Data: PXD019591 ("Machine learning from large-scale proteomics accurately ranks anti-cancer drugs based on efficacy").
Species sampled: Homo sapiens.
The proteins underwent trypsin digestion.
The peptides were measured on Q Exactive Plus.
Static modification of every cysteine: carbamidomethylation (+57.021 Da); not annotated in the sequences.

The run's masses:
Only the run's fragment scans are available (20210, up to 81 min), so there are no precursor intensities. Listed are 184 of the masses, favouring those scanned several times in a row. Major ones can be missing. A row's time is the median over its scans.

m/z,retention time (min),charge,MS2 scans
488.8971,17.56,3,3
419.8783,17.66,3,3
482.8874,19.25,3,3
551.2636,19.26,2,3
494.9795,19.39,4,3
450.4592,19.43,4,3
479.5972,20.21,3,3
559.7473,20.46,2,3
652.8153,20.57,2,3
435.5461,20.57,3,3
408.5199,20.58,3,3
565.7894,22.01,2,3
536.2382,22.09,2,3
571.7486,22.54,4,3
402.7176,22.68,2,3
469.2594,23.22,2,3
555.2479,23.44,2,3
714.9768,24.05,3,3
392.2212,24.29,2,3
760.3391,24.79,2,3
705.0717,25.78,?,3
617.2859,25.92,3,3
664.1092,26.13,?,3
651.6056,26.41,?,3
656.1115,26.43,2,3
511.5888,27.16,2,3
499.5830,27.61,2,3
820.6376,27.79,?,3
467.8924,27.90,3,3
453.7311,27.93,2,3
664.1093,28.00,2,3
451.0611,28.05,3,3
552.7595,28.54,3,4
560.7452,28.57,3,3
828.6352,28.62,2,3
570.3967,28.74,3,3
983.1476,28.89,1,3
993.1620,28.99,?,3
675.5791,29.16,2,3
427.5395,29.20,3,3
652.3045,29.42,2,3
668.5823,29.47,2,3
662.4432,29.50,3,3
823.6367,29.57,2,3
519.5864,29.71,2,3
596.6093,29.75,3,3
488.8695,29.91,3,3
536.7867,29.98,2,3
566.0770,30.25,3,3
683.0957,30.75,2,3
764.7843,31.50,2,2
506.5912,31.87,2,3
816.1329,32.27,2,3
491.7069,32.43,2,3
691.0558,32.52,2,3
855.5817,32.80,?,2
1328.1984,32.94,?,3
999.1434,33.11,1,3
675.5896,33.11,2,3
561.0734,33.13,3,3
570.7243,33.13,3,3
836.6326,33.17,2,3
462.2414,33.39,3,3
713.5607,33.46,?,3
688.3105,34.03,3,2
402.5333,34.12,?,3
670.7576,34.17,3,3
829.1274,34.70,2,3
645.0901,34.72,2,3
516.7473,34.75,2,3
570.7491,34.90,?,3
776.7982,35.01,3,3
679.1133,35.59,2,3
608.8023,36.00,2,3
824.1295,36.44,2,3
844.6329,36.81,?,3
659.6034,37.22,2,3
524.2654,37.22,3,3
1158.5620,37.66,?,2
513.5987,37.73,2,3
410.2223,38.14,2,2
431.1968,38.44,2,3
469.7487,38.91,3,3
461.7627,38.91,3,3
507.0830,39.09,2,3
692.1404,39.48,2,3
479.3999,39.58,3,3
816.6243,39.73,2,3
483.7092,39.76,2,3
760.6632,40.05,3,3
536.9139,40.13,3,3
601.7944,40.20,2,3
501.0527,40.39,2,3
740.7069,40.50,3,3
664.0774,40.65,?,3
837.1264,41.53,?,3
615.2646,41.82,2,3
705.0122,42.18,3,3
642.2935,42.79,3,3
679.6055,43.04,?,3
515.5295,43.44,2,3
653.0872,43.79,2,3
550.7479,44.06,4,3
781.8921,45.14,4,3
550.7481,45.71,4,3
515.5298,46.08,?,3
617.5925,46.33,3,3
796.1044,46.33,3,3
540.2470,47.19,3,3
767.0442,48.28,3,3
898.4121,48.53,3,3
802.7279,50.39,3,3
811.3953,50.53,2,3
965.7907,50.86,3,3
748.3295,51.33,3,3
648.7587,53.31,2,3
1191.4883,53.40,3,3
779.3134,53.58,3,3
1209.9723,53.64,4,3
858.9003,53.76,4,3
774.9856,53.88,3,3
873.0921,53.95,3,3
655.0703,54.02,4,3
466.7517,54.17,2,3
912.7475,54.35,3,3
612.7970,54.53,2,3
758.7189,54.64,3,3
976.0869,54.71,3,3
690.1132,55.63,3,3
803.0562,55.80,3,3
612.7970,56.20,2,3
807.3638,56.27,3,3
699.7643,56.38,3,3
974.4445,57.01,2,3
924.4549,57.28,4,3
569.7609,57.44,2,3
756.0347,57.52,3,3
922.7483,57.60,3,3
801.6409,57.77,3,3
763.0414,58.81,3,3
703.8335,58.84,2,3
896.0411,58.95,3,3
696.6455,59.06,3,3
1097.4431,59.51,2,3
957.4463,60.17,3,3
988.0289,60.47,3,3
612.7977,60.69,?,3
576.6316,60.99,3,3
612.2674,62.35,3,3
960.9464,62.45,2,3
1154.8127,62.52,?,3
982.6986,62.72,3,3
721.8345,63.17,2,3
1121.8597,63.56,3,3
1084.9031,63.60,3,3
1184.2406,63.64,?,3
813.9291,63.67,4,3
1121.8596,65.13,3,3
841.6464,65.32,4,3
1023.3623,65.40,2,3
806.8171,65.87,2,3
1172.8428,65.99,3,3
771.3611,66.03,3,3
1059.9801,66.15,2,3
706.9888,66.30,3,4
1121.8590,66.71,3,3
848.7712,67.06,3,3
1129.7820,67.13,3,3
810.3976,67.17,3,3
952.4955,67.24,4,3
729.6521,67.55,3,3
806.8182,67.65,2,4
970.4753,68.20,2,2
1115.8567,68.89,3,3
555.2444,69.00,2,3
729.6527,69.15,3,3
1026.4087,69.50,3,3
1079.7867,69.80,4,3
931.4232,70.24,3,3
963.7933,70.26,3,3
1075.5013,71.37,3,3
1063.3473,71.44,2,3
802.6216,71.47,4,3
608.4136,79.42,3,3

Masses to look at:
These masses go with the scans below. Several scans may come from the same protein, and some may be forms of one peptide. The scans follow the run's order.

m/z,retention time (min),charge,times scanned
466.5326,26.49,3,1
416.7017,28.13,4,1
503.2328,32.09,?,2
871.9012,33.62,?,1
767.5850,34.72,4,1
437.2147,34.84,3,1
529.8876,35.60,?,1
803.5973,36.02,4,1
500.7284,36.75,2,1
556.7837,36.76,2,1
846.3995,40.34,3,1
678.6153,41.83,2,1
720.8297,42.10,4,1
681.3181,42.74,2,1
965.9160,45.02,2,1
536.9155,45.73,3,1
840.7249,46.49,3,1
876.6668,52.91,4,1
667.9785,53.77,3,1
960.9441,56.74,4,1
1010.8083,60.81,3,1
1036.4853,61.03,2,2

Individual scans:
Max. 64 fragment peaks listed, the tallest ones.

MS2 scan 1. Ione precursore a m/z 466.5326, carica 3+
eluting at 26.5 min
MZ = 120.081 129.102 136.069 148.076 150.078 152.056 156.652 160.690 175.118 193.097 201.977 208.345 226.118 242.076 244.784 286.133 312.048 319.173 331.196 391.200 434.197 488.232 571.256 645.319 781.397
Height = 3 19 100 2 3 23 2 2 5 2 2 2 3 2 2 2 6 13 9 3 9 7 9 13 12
Rank 1: YGSQT(+79.97)PLHDGSR
Posterior probability: 45%
Not ruled out: YGS(+79.97)QTPLHDGSR (40%); Y(+79.97)GSQTPLHDGSR (5%)
The site of the modification is ambiguous.
Assignments (best match): 175.12 is y(1), 193.10 is a(2), 286.13 is y(5) 2+, 319.17 is y(3), 391.20 is y(7) 2+, 434.20 is y(4), 571.26 is y(5), 781.40 is y(7)

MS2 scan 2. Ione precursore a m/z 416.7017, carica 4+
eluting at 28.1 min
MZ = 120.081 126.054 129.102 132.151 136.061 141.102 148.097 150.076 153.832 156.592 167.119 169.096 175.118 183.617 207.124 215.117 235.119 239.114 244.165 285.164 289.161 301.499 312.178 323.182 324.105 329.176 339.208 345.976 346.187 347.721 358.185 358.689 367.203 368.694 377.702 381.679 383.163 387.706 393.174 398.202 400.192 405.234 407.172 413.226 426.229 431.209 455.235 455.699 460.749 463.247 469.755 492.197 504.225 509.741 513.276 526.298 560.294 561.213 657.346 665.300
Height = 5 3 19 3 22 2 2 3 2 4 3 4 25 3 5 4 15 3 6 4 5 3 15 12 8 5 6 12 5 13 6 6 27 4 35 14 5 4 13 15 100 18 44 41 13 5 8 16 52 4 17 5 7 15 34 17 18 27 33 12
Rank 1: RS(+79.97)PASPHPPPFTHR
Posterior probability: 98%
Assignments: 120.08 is imm(F), 156.59 is y(2) 2+, 175.12 is y(1), 312.18 is y(2), 323.18 is b(3)-H3PO4, 324.11 is b(2), 329.18 is y(5) 2+, 358.19 is b(7)-H3PO4 2+, 368.69 is y(6)-H2O 2+, 377.70 is y(6) 2+, 407.17 is b(7) 2+, 413.23 is y(3), 426.23 is y(7) 2+, 455.24 is b(9)-H3PO4 2+, 455.70 is b(8) 2+, 492.20 is b(4), 504.23 is b(9) 2+, 560.29 is y(4), 561.21 is b(5)-H2O, 657.35 is y(5)

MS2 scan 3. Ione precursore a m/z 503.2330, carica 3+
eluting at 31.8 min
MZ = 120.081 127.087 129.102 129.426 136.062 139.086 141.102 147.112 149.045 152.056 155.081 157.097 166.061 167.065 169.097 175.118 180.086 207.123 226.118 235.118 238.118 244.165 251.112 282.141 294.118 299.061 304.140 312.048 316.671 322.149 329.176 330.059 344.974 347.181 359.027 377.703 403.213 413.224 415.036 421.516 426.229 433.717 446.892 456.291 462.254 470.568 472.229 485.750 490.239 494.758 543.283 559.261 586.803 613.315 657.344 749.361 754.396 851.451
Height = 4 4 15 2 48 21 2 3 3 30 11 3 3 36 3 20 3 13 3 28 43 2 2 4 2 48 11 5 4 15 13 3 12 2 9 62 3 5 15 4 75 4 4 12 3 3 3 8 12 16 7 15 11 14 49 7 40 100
Against scan 2, this peptide measures about 156.10 Da lighter. Shared peaks include scan 2's y(1), y(3), y(5), y(5) 2+, y(6) 2+ and y(7) 2+.
Rank 1: S(+79.97)PASPHPPPFTHR
Posterior probability: 90%
Not ruled out: SPAS(+79.97)PHPPPFTHR (5%)
The site of the modification is ambiguous.
Assignments (best match): 120.08 is imm(F), 141.10 is int PA-CO, 169.10 is int PA, 175.12 is y(1), 207.12 is int PH-CO, 235.12 is int PH, 238.12 is b(3)-H3PO4, 304.14 is int SPH-H2O, 322.15 is int SPH, 329.18 is y(5) 2+, 377.70 is y(6) 2+, 413.22 is y(3), 426.23 is y(7) 2+, 470.57 is p-H3PO4 3+, 485.75 is y(8)-H2O 2+, 490.24 is int PASPH, 494.76 is y(8) 2+, 543.28 is y(9) 2+, 559.26 is b(6)-H3PO4, 586.80 is y(10) 2+, 613.32 is y(11)-H2O 2+, 657.34 is y(5), 754.40 is y(6), 851.45 is y(7)

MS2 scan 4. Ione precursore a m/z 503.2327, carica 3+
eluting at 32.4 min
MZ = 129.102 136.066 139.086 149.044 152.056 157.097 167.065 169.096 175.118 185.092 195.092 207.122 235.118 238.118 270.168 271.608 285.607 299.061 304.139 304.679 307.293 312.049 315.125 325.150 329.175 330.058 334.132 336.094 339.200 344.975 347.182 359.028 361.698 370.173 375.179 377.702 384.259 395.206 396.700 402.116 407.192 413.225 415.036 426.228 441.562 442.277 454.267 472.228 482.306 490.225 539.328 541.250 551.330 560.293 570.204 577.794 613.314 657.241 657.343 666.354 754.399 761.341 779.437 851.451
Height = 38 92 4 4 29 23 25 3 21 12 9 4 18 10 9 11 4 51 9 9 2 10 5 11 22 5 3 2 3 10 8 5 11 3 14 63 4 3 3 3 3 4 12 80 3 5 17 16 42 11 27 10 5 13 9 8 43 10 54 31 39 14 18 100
Same precursor as scan 3. A modification may sit on another residue here, which would move the fragments between the two sites. Shared peaks include that scan's y(1), y(3), y(5), y(5) 2+, y(6), y(6) 2+, y(7) and y(7) 2+.
Rank 1: SPAS(+79.97)PHPPPFTHR
Posterior probability: 99%
Assignments: 157.10 is a(2), 169.10 is int PA, 175.12 is y(1), 185.09 is b(2), 207.12 is int PH-CO, 235.12 is int PH, 238.12 is b(3)-H2O, 325.15 is b(4)-H3PO4, 329.18 is y(5) 2+, 336.09 is int PAS(+79.97), 377.70 is y(6) 2+, 402.12 is int S(+79.97)PH, 413.23 is y(3), 426.23 is y(7) 2+, 560.29 is y(4), 570.20 is int PAS(+79.97)PH, 577.79 is y(10)-H3PO4 2+, 613.31 is y(11)-H3PO4 2+, 657.24 is b(6), 657.34 is y(5), 754.40 is y(6), 851.45 is y(7)

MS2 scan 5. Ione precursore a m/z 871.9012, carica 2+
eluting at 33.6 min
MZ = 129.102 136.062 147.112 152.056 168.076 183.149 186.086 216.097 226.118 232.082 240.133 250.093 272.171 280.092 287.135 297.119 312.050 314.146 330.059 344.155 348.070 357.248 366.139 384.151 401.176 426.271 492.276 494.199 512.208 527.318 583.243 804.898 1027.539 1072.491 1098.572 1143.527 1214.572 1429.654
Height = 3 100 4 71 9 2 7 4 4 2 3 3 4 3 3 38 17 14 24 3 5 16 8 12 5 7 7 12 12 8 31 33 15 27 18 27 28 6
Rank 1: QGQSQAASSSSVTS(+79.97)PIK
Posterior probability: 95%
Assignments: 129.10 is y(1)-H2O, 147.11 is y(1), 168.08 is b(2)-H2O, 186.09 is b(2), 216.10 is int QS, 287.14 is int SQA, 297.12 is b(3)-NH3, 314.15 is b(3), 344.16 is int QSQ, 357.25 is y(3), 384.15 is b(4)-NH3, 401.18 is b(4), 426.27 is y(4)-H3PO4, 512.21 is b(5)-NH3, 527.32 is y(5)-H3PO4, 583.24 is b(6)-NH3, 1072.49 is y(10), 1143.53 is y(11), 1214.57 is y(12), 1429.65 is y(14)

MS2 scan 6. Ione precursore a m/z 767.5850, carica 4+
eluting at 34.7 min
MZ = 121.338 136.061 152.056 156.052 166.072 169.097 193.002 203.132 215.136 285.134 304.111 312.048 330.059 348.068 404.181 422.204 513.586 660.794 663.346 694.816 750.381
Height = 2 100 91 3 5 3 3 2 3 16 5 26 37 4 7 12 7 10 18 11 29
Rank 1: HFHASQCPRPTS(+79.97)PVSTDSNMSAAVM(+15.99)QK
Posterior probability: 35%
Not ruled out: HFHAS(+79.97)QCPRPTSPVSTDSNMSAAVM(+15.99)QK (15%); HFHASQCPRPT(+79.97)SPVSTDSNMSAAVM(+15.99)QK (5%)
The site of the modification is ambiguous.
Assignments (best match): 285.13 is b(2), 304.11 is int STD, 404.18 is b(3)-H2O, 422.20 is y(3), 663.35 is y(6), 694.82 is b(12)-H3PO4 2+, 750.38 is y(7)

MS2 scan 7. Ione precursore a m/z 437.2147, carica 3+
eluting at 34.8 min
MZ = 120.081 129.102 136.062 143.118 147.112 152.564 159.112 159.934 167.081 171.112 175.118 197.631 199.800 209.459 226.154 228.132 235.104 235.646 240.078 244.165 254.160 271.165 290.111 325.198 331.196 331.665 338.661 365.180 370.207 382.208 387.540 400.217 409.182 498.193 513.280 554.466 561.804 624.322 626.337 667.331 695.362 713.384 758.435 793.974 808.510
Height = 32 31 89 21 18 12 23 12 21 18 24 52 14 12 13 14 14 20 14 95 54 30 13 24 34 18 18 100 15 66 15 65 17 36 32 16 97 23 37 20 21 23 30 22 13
Rank 1: APRPFGSVS(+79.97)SPK
Posterior probability: 70%
Not ruled out: APRPFGSVSS(+79.97)PK (30%)
The site of the modification is ambiguous.
Assignments (best match): 120.08 is imm(F), 129.10 is y(1)-H2O, 147.11 is y(1), 226.15 is y(2)-H2O, 244.17 is y(2), 325.20 is b(3), 331.20 is y(3), 400.22 is y(4)-H3PO4, 498.19 is y(4), 626.34 is b(6), 695.36 is b(7)-H2O

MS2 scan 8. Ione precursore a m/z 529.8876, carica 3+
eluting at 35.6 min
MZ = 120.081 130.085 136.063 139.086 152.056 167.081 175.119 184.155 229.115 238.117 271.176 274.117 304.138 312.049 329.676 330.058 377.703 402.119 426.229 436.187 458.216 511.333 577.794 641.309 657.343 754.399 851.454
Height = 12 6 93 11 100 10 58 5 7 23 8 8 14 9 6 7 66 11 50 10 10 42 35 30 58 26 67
Relative to scan 3, this peptide measures about 79.96 Da heavier. Shared peaks include that scan's y(1), y(5), y(6), y(6) 2+, y(7) and y(7) 2+.
Rank 1: S(+79.97)PAS(+79.97)PHPPPFTHR
Posterior probability: 99%
Assignments: 120.08 is imm(F), 167.08 is b(2)-H3PO4, 175.12 is y(1), 238.12 is b(3)-H3PO4, 377.70 is y(6) 2+, 402.12 is int S(+79.97)PH, 426.23 is y(7) 2+, 577.79 is y(10)-H3PO4 2+, 657.34 is y(5), 754.40 is y(6), 851.45 is y(7)

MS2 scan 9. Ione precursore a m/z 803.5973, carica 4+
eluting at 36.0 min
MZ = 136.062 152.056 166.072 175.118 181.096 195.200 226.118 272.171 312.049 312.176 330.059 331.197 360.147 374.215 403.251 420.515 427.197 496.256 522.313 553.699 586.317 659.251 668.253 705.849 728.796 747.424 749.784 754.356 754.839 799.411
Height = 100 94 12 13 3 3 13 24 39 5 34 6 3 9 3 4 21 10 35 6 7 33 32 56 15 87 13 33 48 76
Rank 1: EDSS(+79.97)GMHHENQTYPPYSPQAQPQPIHR
Posterior probability: 30%
Not ruled out: EDS(+79.97)SGMHHENQTYPPYSPQAQPQPIHR (30%); EDSSGMHHENQTYPPYS(+79.97)PQAQPQPIHR (25%)
The site of the modification is ambiguous.
Assignments (best match): 175.12 is y(1), 312.18 is y(2), 374.22 is y(6) 2+, 522.31 is y(4), 553.70 is b(10)-H3PO4 2+, 586.32 is y(10) 2+, 668.25 is b(12)-H3PO4 2+, 747.42 is y(6), 749.78 is b(13)-H3PO4 2+, 799.41 is y(14)-H2O 2+

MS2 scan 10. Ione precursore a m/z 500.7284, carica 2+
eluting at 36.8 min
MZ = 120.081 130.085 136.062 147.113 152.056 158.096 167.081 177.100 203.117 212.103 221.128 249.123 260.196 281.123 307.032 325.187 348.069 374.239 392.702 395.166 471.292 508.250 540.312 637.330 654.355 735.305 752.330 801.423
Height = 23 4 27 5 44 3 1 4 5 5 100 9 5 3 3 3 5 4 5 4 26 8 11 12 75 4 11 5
Rank 1: TFNS(+79.97)PNLK
Posterior probability: 99%
Assignments: 120.08 is imm(F), 130.09 is y(1)-NH3, 147.11 is y(1), 212.10 is int PN, 221.13 is a(2), 249.12 is b(2), 260.20 is y(2), 325.19 is int PNL, 374.24 is y(3), 471.29 is y(4), 540.31 is y(5)-H3PO4, 654.36 is y(6)-H3PO4, 735.31 is y(6)-NH3, 752.33 is y(6), 801.42 is y(7)-H3PO4

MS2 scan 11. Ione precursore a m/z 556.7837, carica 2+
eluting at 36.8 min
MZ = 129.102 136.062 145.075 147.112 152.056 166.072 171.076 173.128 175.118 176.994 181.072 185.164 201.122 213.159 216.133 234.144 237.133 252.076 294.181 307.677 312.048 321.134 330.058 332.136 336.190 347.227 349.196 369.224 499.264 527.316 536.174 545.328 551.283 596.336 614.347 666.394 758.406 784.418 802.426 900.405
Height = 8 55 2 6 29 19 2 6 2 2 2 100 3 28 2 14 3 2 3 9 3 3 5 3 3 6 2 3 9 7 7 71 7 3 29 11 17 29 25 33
Rank 1: VLSTS(+79.97)PTISK
Posterior probability: 95%
Assignments: 129.10 is y(1)-H2O, 147.11 is y(1), 173.13 is int LS-CO, 185.16 is a(2), 201.12 is int LS, 213.16 is b(2), 216.13 is y(2)-H2O, 234.14 is y(2), 307.68 is y(6)-H3PO4 2+, 347.23 is y(3), 527.32 is y(5)-H2O, 545.33 is y(5), 614.35 is y(6)-H3PO4, 802.43 is y(8)-H3PO4, 900.41 is y(8)

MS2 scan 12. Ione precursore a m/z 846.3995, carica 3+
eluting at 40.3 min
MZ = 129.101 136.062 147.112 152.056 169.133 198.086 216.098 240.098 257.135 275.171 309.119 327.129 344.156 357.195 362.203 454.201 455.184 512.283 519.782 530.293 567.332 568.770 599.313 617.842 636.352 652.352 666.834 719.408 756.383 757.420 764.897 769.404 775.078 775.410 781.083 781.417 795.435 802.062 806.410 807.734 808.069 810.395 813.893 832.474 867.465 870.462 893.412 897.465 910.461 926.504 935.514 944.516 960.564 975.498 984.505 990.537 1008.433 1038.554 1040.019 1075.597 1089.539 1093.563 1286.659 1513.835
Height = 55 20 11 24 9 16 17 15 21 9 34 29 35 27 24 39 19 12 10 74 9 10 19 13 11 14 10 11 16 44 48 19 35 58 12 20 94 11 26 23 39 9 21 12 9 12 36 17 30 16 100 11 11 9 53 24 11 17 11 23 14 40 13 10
Rank 1: QSQQPMKPIS(+79.97)PVKDPVS(+79.97)PASQK
Posterior probability: 98%
Assignments: 129.10 is y(1)-H2O, 147.11 is y(1), 198.09 is b(2)-H2O, 216.10 is b(2), 257.14 is y(5)-NH3 2+, 275.17 is y(2), 327.13 is b(3)-NH3, 344.16 is b(3), 357.20 is int PMK, 362.20 is y(3), 454.20 is b(4)-H2O, 455.18 is b(4)-NH3, 512.28 is y(5)-H2O, 530.29 is y(5), 567.33 is int PMKPI, 568.77 is y(10) 2+, 599.31 is y(6)-H3PO4, 617.84 is y(12)-H3PO4 2+, 666.83 is y(12) 2+, 795.44 is y(8)-H3PO4, 806.41 is y(15)-H3PO4 2+, 810.40 is b(7)-H2O, 813.89 is b(14)-H2O 2+, 870.46 is y(16)-H3PO4 2+, 893.41 is y(8), 910.46 is y(9)-H3PO4, 984.51 is y(18)-H3PO4 2+, 1008.43 is y(9)

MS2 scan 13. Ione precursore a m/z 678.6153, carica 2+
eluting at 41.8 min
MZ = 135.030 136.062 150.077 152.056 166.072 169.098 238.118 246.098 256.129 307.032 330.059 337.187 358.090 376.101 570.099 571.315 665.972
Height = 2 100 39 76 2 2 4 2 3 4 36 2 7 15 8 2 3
Rank 1: no peptide assigned

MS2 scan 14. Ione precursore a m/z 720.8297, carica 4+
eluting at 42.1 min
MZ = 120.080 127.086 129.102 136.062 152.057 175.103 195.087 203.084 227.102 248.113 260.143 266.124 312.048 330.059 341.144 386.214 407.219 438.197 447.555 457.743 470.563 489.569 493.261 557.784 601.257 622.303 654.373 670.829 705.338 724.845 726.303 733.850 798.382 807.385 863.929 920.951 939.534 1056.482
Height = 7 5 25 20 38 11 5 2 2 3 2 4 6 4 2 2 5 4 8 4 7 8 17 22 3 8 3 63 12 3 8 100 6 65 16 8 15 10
Rank 1: AMKPPGGESSNLFGS(+79.97)PEEATPSSRPNR
Posterior probability: 99%
Assignments: 120.08 is imm(F), 203.08 is b(2), 227.10 is int PE, 260.14 is int MK, 341.14 is int PGGE, 386.21 is y(3), 407.22 is y(7) 2+, 438.20 is int PPGGE, 447.56 is y(12) 3+, 457.74 is y(8) 2+, 493.26 is y(9) 2+, 557.78 is y(10) 2+, 622.30 is y(11) 2+, 670.83 is y(12) 2+, 705.34 is y(13)-H3PO4 2+, 733.85 is y(14)-H3PO4 2+, 807.39 is y(15)-H3PO4 2+, 863.93 is y(16)-H3PO4 2+, 920.95 is y(17)-H3PO4 2+, 1056.48 is b(11)

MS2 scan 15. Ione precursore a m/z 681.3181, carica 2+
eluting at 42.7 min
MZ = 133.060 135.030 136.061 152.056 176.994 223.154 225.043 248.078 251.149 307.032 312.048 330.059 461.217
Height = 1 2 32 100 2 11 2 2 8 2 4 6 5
Rank 1: HIEALLGS(+79.97)PCGK
Posterior probability: 60%
Assignments: 223.15 is a(2), 251.15 is b(2), 461.22 is y(4)

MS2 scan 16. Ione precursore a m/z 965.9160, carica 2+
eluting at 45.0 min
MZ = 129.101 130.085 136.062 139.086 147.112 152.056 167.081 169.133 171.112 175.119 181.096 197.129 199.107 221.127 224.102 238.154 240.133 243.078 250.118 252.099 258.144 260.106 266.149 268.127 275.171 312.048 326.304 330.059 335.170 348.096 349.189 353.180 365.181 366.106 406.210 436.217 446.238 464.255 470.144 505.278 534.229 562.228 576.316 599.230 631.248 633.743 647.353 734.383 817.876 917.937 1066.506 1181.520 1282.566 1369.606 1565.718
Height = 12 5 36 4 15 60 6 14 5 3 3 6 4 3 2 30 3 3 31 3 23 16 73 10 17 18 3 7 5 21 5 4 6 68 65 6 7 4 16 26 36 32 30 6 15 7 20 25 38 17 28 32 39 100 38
Rank 1: PTS(+79.97)PVSTDSNMSAAVMQK
Posterior probability: 99%
Assignments: 129.10 is y(1)-H2O, 130.09 is y(1)-NH3, 147.11 is y(1), 169.13 is int PV-CO, 171.11 is a(2), 181.10 is b(2)-H2O, 197.13 is int PV, 199.11 is b(2), 258.14 is y(2)-NH3, 260.11 is int MQ, 268.13 is b(3)-H3PO4, 275.17 is y(2), 348.10 is b(3)-H2O, 365.18 is b(4)-H3PO4, 366.11 is b(3), 406.21 is y(3), 505.28 is y(4), 534.23 is a(5), 562.23 is b(5), 576.32 is y(5), 631.25 is b(6)-H2O, 647.35 is y(6), 734.38 is y(7), 817.88 is y(16)-H3PO4 2+, 1066.51 is y(10), 1181.52 is y(11), 1282.57 is y(12), 1369.61 is y(13), 1565.72 is y(15)

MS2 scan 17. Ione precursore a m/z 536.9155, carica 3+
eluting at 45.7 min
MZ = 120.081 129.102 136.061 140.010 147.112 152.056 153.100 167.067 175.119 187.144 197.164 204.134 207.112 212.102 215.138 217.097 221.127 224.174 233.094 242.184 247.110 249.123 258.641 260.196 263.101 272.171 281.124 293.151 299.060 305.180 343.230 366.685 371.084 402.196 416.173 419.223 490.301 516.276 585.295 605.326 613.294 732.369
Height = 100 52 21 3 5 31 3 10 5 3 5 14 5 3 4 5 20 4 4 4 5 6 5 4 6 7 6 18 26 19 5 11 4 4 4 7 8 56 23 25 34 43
Rank 1: KLTFDSSFS(+79.97)PNTGK
Posterior probability: 99%
Assignments: 120.08 is imm(F), 129.10 is y(1)-H2O, 147.11 is y(1), 187.14 is int LT-CO, 204.13 is y(2), 212.10 is int PN, 215.14 is int LT, 221.13 is int TF-CO, 224.17 is b(2)-H2O, 242.18 is b(2), 249.12 is int TF, 258.64 is y(5) 2+, 263.10 is int FD, 293.15 is y(6)-H3PO4 2+, 305.18 is y(3), 343.23 is b(3), 366.69 is y(7)-H3PO4 2+, 402.20 is y(4)-NH3, 419.22 is y(4), 490.30 is b(4), 516.28 is y(5), 585.30 is y(6)-H3PO4, 605.33 is b(5), 732.37 is y(7)-H3PO4

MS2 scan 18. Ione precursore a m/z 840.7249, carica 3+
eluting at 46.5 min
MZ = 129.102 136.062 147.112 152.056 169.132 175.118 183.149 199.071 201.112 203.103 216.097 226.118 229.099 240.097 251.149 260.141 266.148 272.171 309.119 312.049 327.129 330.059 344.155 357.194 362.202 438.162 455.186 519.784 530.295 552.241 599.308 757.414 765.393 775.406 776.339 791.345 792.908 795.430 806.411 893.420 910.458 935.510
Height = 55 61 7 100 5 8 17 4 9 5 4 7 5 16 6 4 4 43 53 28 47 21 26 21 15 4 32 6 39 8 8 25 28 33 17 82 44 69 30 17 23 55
Against scan 12, this peptide measures about 17.02 Da lighter. Shared peaks include that scan's y(1), y(3), y(5) and y(8). Moved by the same mass: scan 12's b(2) to 199.07, b(3) to 327.13.
Rank 1: (-17.03)-QSQQPMKPIS(+79.97)PVKDPVS(+79.97)PASQK
Posterior probability: 99%
Assignments: 129.10 is y(1)-H2O, 147.11 is y(1), 199.07 is b(2), 309.12 is b(3)-H2O, 327.13 is b(3), 344.16 is int SQQ, 357.19 is int PMK, 362.20 is y(3), 438.16 is b(4)-NH3, 455.19 is b(4), 519.78 is y(10)-H3PO4 2+, 530.30 is y(5), 552.24 is b(5), 599.31 is y(6)-H3PO4, 765.39 is b(14)-H3PO4 2+, 795.43 is y(8)-H3PO4, 806.41 is y(15)-H3PO4 2+, 893.42 is y(8), 910.46 is y(9)-H3PO4

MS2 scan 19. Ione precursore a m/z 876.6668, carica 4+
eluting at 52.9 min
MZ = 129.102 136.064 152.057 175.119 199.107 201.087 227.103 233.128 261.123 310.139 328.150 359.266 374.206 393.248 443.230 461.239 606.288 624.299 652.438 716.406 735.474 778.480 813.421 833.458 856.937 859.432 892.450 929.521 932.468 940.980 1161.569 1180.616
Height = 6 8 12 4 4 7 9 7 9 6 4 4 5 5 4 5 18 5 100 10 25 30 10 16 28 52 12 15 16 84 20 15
Rank 1: AEASS(+79.97)PVPYLSPETNPASSTSAVNHNVNLTNVR
Posterior probability: 55%
Not ruled out: AEAS(+79.97)SPVPYLSPETNPASSTSAVNHNVNLTNVR (15%); AEASSPVPYLS(+79.97)PETNPASSTSAVNHNVNLTNVR (15%); AEASSPVPY(+79.97)LSPETNPASSTSAVNHNVNLTNVR (5%)
The site of the modification is ambiguous.
Assignments (best match): 175.12 is y(1), 199.11 is int PE-CO, 201.09 is b(2), 227.10 is int PE, 233.13 is int PY-CO, 261.12 is int PY, 310.14 is int PET-H2O, 328.15 is int PET, 374.21 is int PYL, 461.24 is int PYLS, 624.30 is b(7)-H3PO4, 716.41 is y(6), 813.42 is y(15) 2+, 856.94 is y(16) 2+, 892.45 is y(17) 2+, 929.52 is y(8), 932.47 is y(18)-NH3 2+, 940.98 is y(18) 2+, 1161.57 is y(22) 2+, 1180.62 is y(10)

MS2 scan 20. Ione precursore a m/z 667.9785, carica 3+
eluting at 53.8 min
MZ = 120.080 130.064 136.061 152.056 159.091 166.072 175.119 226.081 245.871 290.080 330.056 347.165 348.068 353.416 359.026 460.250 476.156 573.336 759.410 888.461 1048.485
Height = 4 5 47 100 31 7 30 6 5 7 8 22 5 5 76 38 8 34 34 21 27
Rank 1: VNNNQQNAACEWLLGDR
Posterior probability: 90%
Assignments: 159.09 is imm(W), 175.12 is y(1), 290.08 is int CE, 347.17 is y(3), 460.25 is y(4), 476.16 is int CEW, 573.34 is y(5), 759.41 is y(6), 888.46 is y(7), 1048.49 is y(8)

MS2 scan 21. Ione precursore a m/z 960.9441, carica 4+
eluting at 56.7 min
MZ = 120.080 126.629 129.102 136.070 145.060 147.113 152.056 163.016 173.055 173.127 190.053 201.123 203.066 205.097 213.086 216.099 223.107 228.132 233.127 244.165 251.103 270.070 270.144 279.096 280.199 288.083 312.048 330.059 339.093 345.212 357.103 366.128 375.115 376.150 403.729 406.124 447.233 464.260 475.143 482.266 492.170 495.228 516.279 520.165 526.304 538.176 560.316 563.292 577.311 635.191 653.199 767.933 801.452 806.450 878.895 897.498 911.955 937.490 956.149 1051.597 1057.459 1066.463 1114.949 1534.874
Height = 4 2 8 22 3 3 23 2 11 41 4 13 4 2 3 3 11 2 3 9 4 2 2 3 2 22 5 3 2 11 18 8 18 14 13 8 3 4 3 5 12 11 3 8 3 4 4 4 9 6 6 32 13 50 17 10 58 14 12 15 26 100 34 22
Rank 1: TVSSDGCST(+79.97)PSREEGGCSLASTPATTLHLLQLSGQR
Posterior probability: 20%
Not ruled out: TVS(+79.97)SDGCSTPSREEGGCSLASTPATTLHLLQLSGQR (10%); TVSSDGCS(+79.97)TPSREEGGCSLASTPATTLHLLQLSGQR (10%); TVSS(+79.97)DGCSTPSREEGGCSLASTPATTLHLLQLSGQR (5%)
The site of the modification is ambiguous.
Assignments (best match): 173.13 is a(2), 201.12 is b(2), 270.14 is b(3)-H2O, 447.23 is y(4), 526.30 is y(9) 2+, 560.32 is y(5), 767.93 is y(14) 2+, 801.45 is y(7), 897.50 is y(17) 2+, 956.15 is y(27) 3+, 1051.60 is y(9), 1534.87 is y(14)

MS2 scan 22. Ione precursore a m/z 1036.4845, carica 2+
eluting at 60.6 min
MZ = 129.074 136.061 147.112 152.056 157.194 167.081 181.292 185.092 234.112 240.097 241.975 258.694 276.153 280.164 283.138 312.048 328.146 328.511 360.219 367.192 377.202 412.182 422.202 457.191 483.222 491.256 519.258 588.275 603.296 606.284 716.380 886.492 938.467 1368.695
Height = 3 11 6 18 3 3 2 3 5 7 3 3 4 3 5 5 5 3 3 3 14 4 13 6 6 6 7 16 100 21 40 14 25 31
Rank 1: (-17.03)-QQLS(+79.97)PSPGQEAGILPETEK
Posterior probability: 95%
Assignments: 147.11 is y(1), 167.08 is int PS-H2O, 185.09 is int PS, 240.10 is b(2), 276.15 is y(2), 283.14 is int PGQ, 328.15 is int PET, 377.20 is y(3), 412.18 is int PGQE, 422.20 is b(4)-H3PO4, 457.19 is int PETE, 519.26 is b(5)-H3PO4, 603.30 is y(5), 606.28 is b(6)-H3PO4, 716.38 is y(6), 886.49 is y(8), 1368.70 is y(13)

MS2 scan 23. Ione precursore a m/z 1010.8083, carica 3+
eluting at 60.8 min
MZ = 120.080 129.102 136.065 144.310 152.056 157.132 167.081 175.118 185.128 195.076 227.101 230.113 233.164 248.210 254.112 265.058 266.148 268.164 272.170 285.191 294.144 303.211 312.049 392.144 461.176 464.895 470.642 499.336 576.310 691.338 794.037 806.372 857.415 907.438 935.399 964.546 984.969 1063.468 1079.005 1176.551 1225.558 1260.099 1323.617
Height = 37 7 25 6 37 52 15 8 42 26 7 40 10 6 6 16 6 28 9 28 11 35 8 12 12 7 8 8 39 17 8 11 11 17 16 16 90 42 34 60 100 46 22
Rank 1: ALTQPS(+79.97)PVSTPSSVQFFLQEDDSADRK
Posterior probability: 85%
Assignments: 120.08 is imm(F), 129.10 is y(1)-H2O, 157.13 is a(2), 185.13 is b(2), 230.11 is int TQ, 265.06 is int PS(+79.97), 268.16 is b(3)-H2O, 303.21 is y(2), 461.18 is int PS(+79.97)PV, 576.31 is y(5), 691.34 is y(6), 806.37 is y(7), 935.40 is y(8), 984.97 is y(17) 2+, 1063.47 is y(9), 1079.01 is y(19) 2+, 1176.55 is y(10), 1260.10 is y(23)-H3PO4 2+, 1323.62 is y(11)

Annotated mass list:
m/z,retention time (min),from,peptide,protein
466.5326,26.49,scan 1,YGSQT(+79.97)PLHDGSR (site uncertain),SUPT5H
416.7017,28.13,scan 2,RS(+79.97)PASPHPPPFTHR,CPEB4
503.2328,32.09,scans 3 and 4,SPAS(+79.97)PHPPPFTHR,CPEB4
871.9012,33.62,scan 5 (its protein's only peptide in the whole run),QGQSQAASSSSVTS(+79.97)PIK,CCNT2 (rests on one peptide)
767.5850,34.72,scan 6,HFHASQCPRPTS(+79.97)PVSTDSNMSAAVM(+15.99)QK (only a guess),"ROBO1, if the peptide is right"
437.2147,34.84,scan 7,APRPFGSVS(+79.97)SPK (site uncertain),PDLIM5
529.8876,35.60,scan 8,S(+79.97)PAS(+79.97)PHPPPFTHR,CPEB4
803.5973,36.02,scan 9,EDSS(+79.97)GMHHENQTYPPYSPQAQPQPIHR (site uncertain),TJP1
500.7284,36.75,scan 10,TFNS(+79.97)PNLK,ROBO1
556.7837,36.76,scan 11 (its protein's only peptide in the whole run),VLSTS(+79.97)PTISK,IQCE (rests on one peptide)
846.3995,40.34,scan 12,QSQQPMKPIS(+79.97)PVKDPVS(+79.97)PASQK,TP53BP1
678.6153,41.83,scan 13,unassigned,-
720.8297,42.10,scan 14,AMKPPGGESSNLFGS(+79.97)PEEATPSSRPNR,JPT2
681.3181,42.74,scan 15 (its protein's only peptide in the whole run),HIEALLGS(+79.97)PCGK (uncertain),"CARS1, if the peptide is right (rests on one peptide)"
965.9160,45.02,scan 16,PTS(+79.97)PVSTDSNMSAAVMQK,ROBO1
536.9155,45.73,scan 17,KLTFDSSFS(+79.97)PNTGK,VDAC1
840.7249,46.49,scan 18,(-17.03)-QSQQPMKPIS(+79.97)PVKDPVS(+79.97)PASQK,TP53BP1
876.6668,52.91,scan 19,AEASS(+79.97)PVPYLSPETNPASSTSAVNHNVNLTNVR (site uncertain),TJP1
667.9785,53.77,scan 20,VNNNQQNAACEWLLGDR,UBAC1
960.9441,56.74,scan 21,TVSSDGCST(+79.97)PSREEGGCSLASTPATTLHLLQLSGQR (only a guess),"TP53BP1, if the peptide is right"
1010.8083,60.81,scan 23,ALTQPS(+79.97)PVSTPSSVQFFLQEDDSADRK,SLC4A2
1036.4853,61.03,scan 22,(-17.03)-QQLS(+79.97)PSPGQEAGILPETEK,CPEB4

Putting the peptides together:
- Scans 2, 3, 4, 8 and 22: 3 peptides of Cytoplasmic polyadenylation element-binding protein 4 (CPEB4, Q17RY0). These scans cover residues 94-112 and 251-264 of its 729 residues.
- Scans 9 and 19: 2 peptides of Tight junction protein 1 (TJP1, Q07157). These scans cover residues 883-909 and 923-955 of its 1748 residues.
- Scans 10 and 16: 2 peptides of Roundabout homolog 1 (ROBO1, Q9Y6N7). These scans cover residues 1052-1059 and 1440-1457 of its 1651 residues. Scan 6 may belong here too.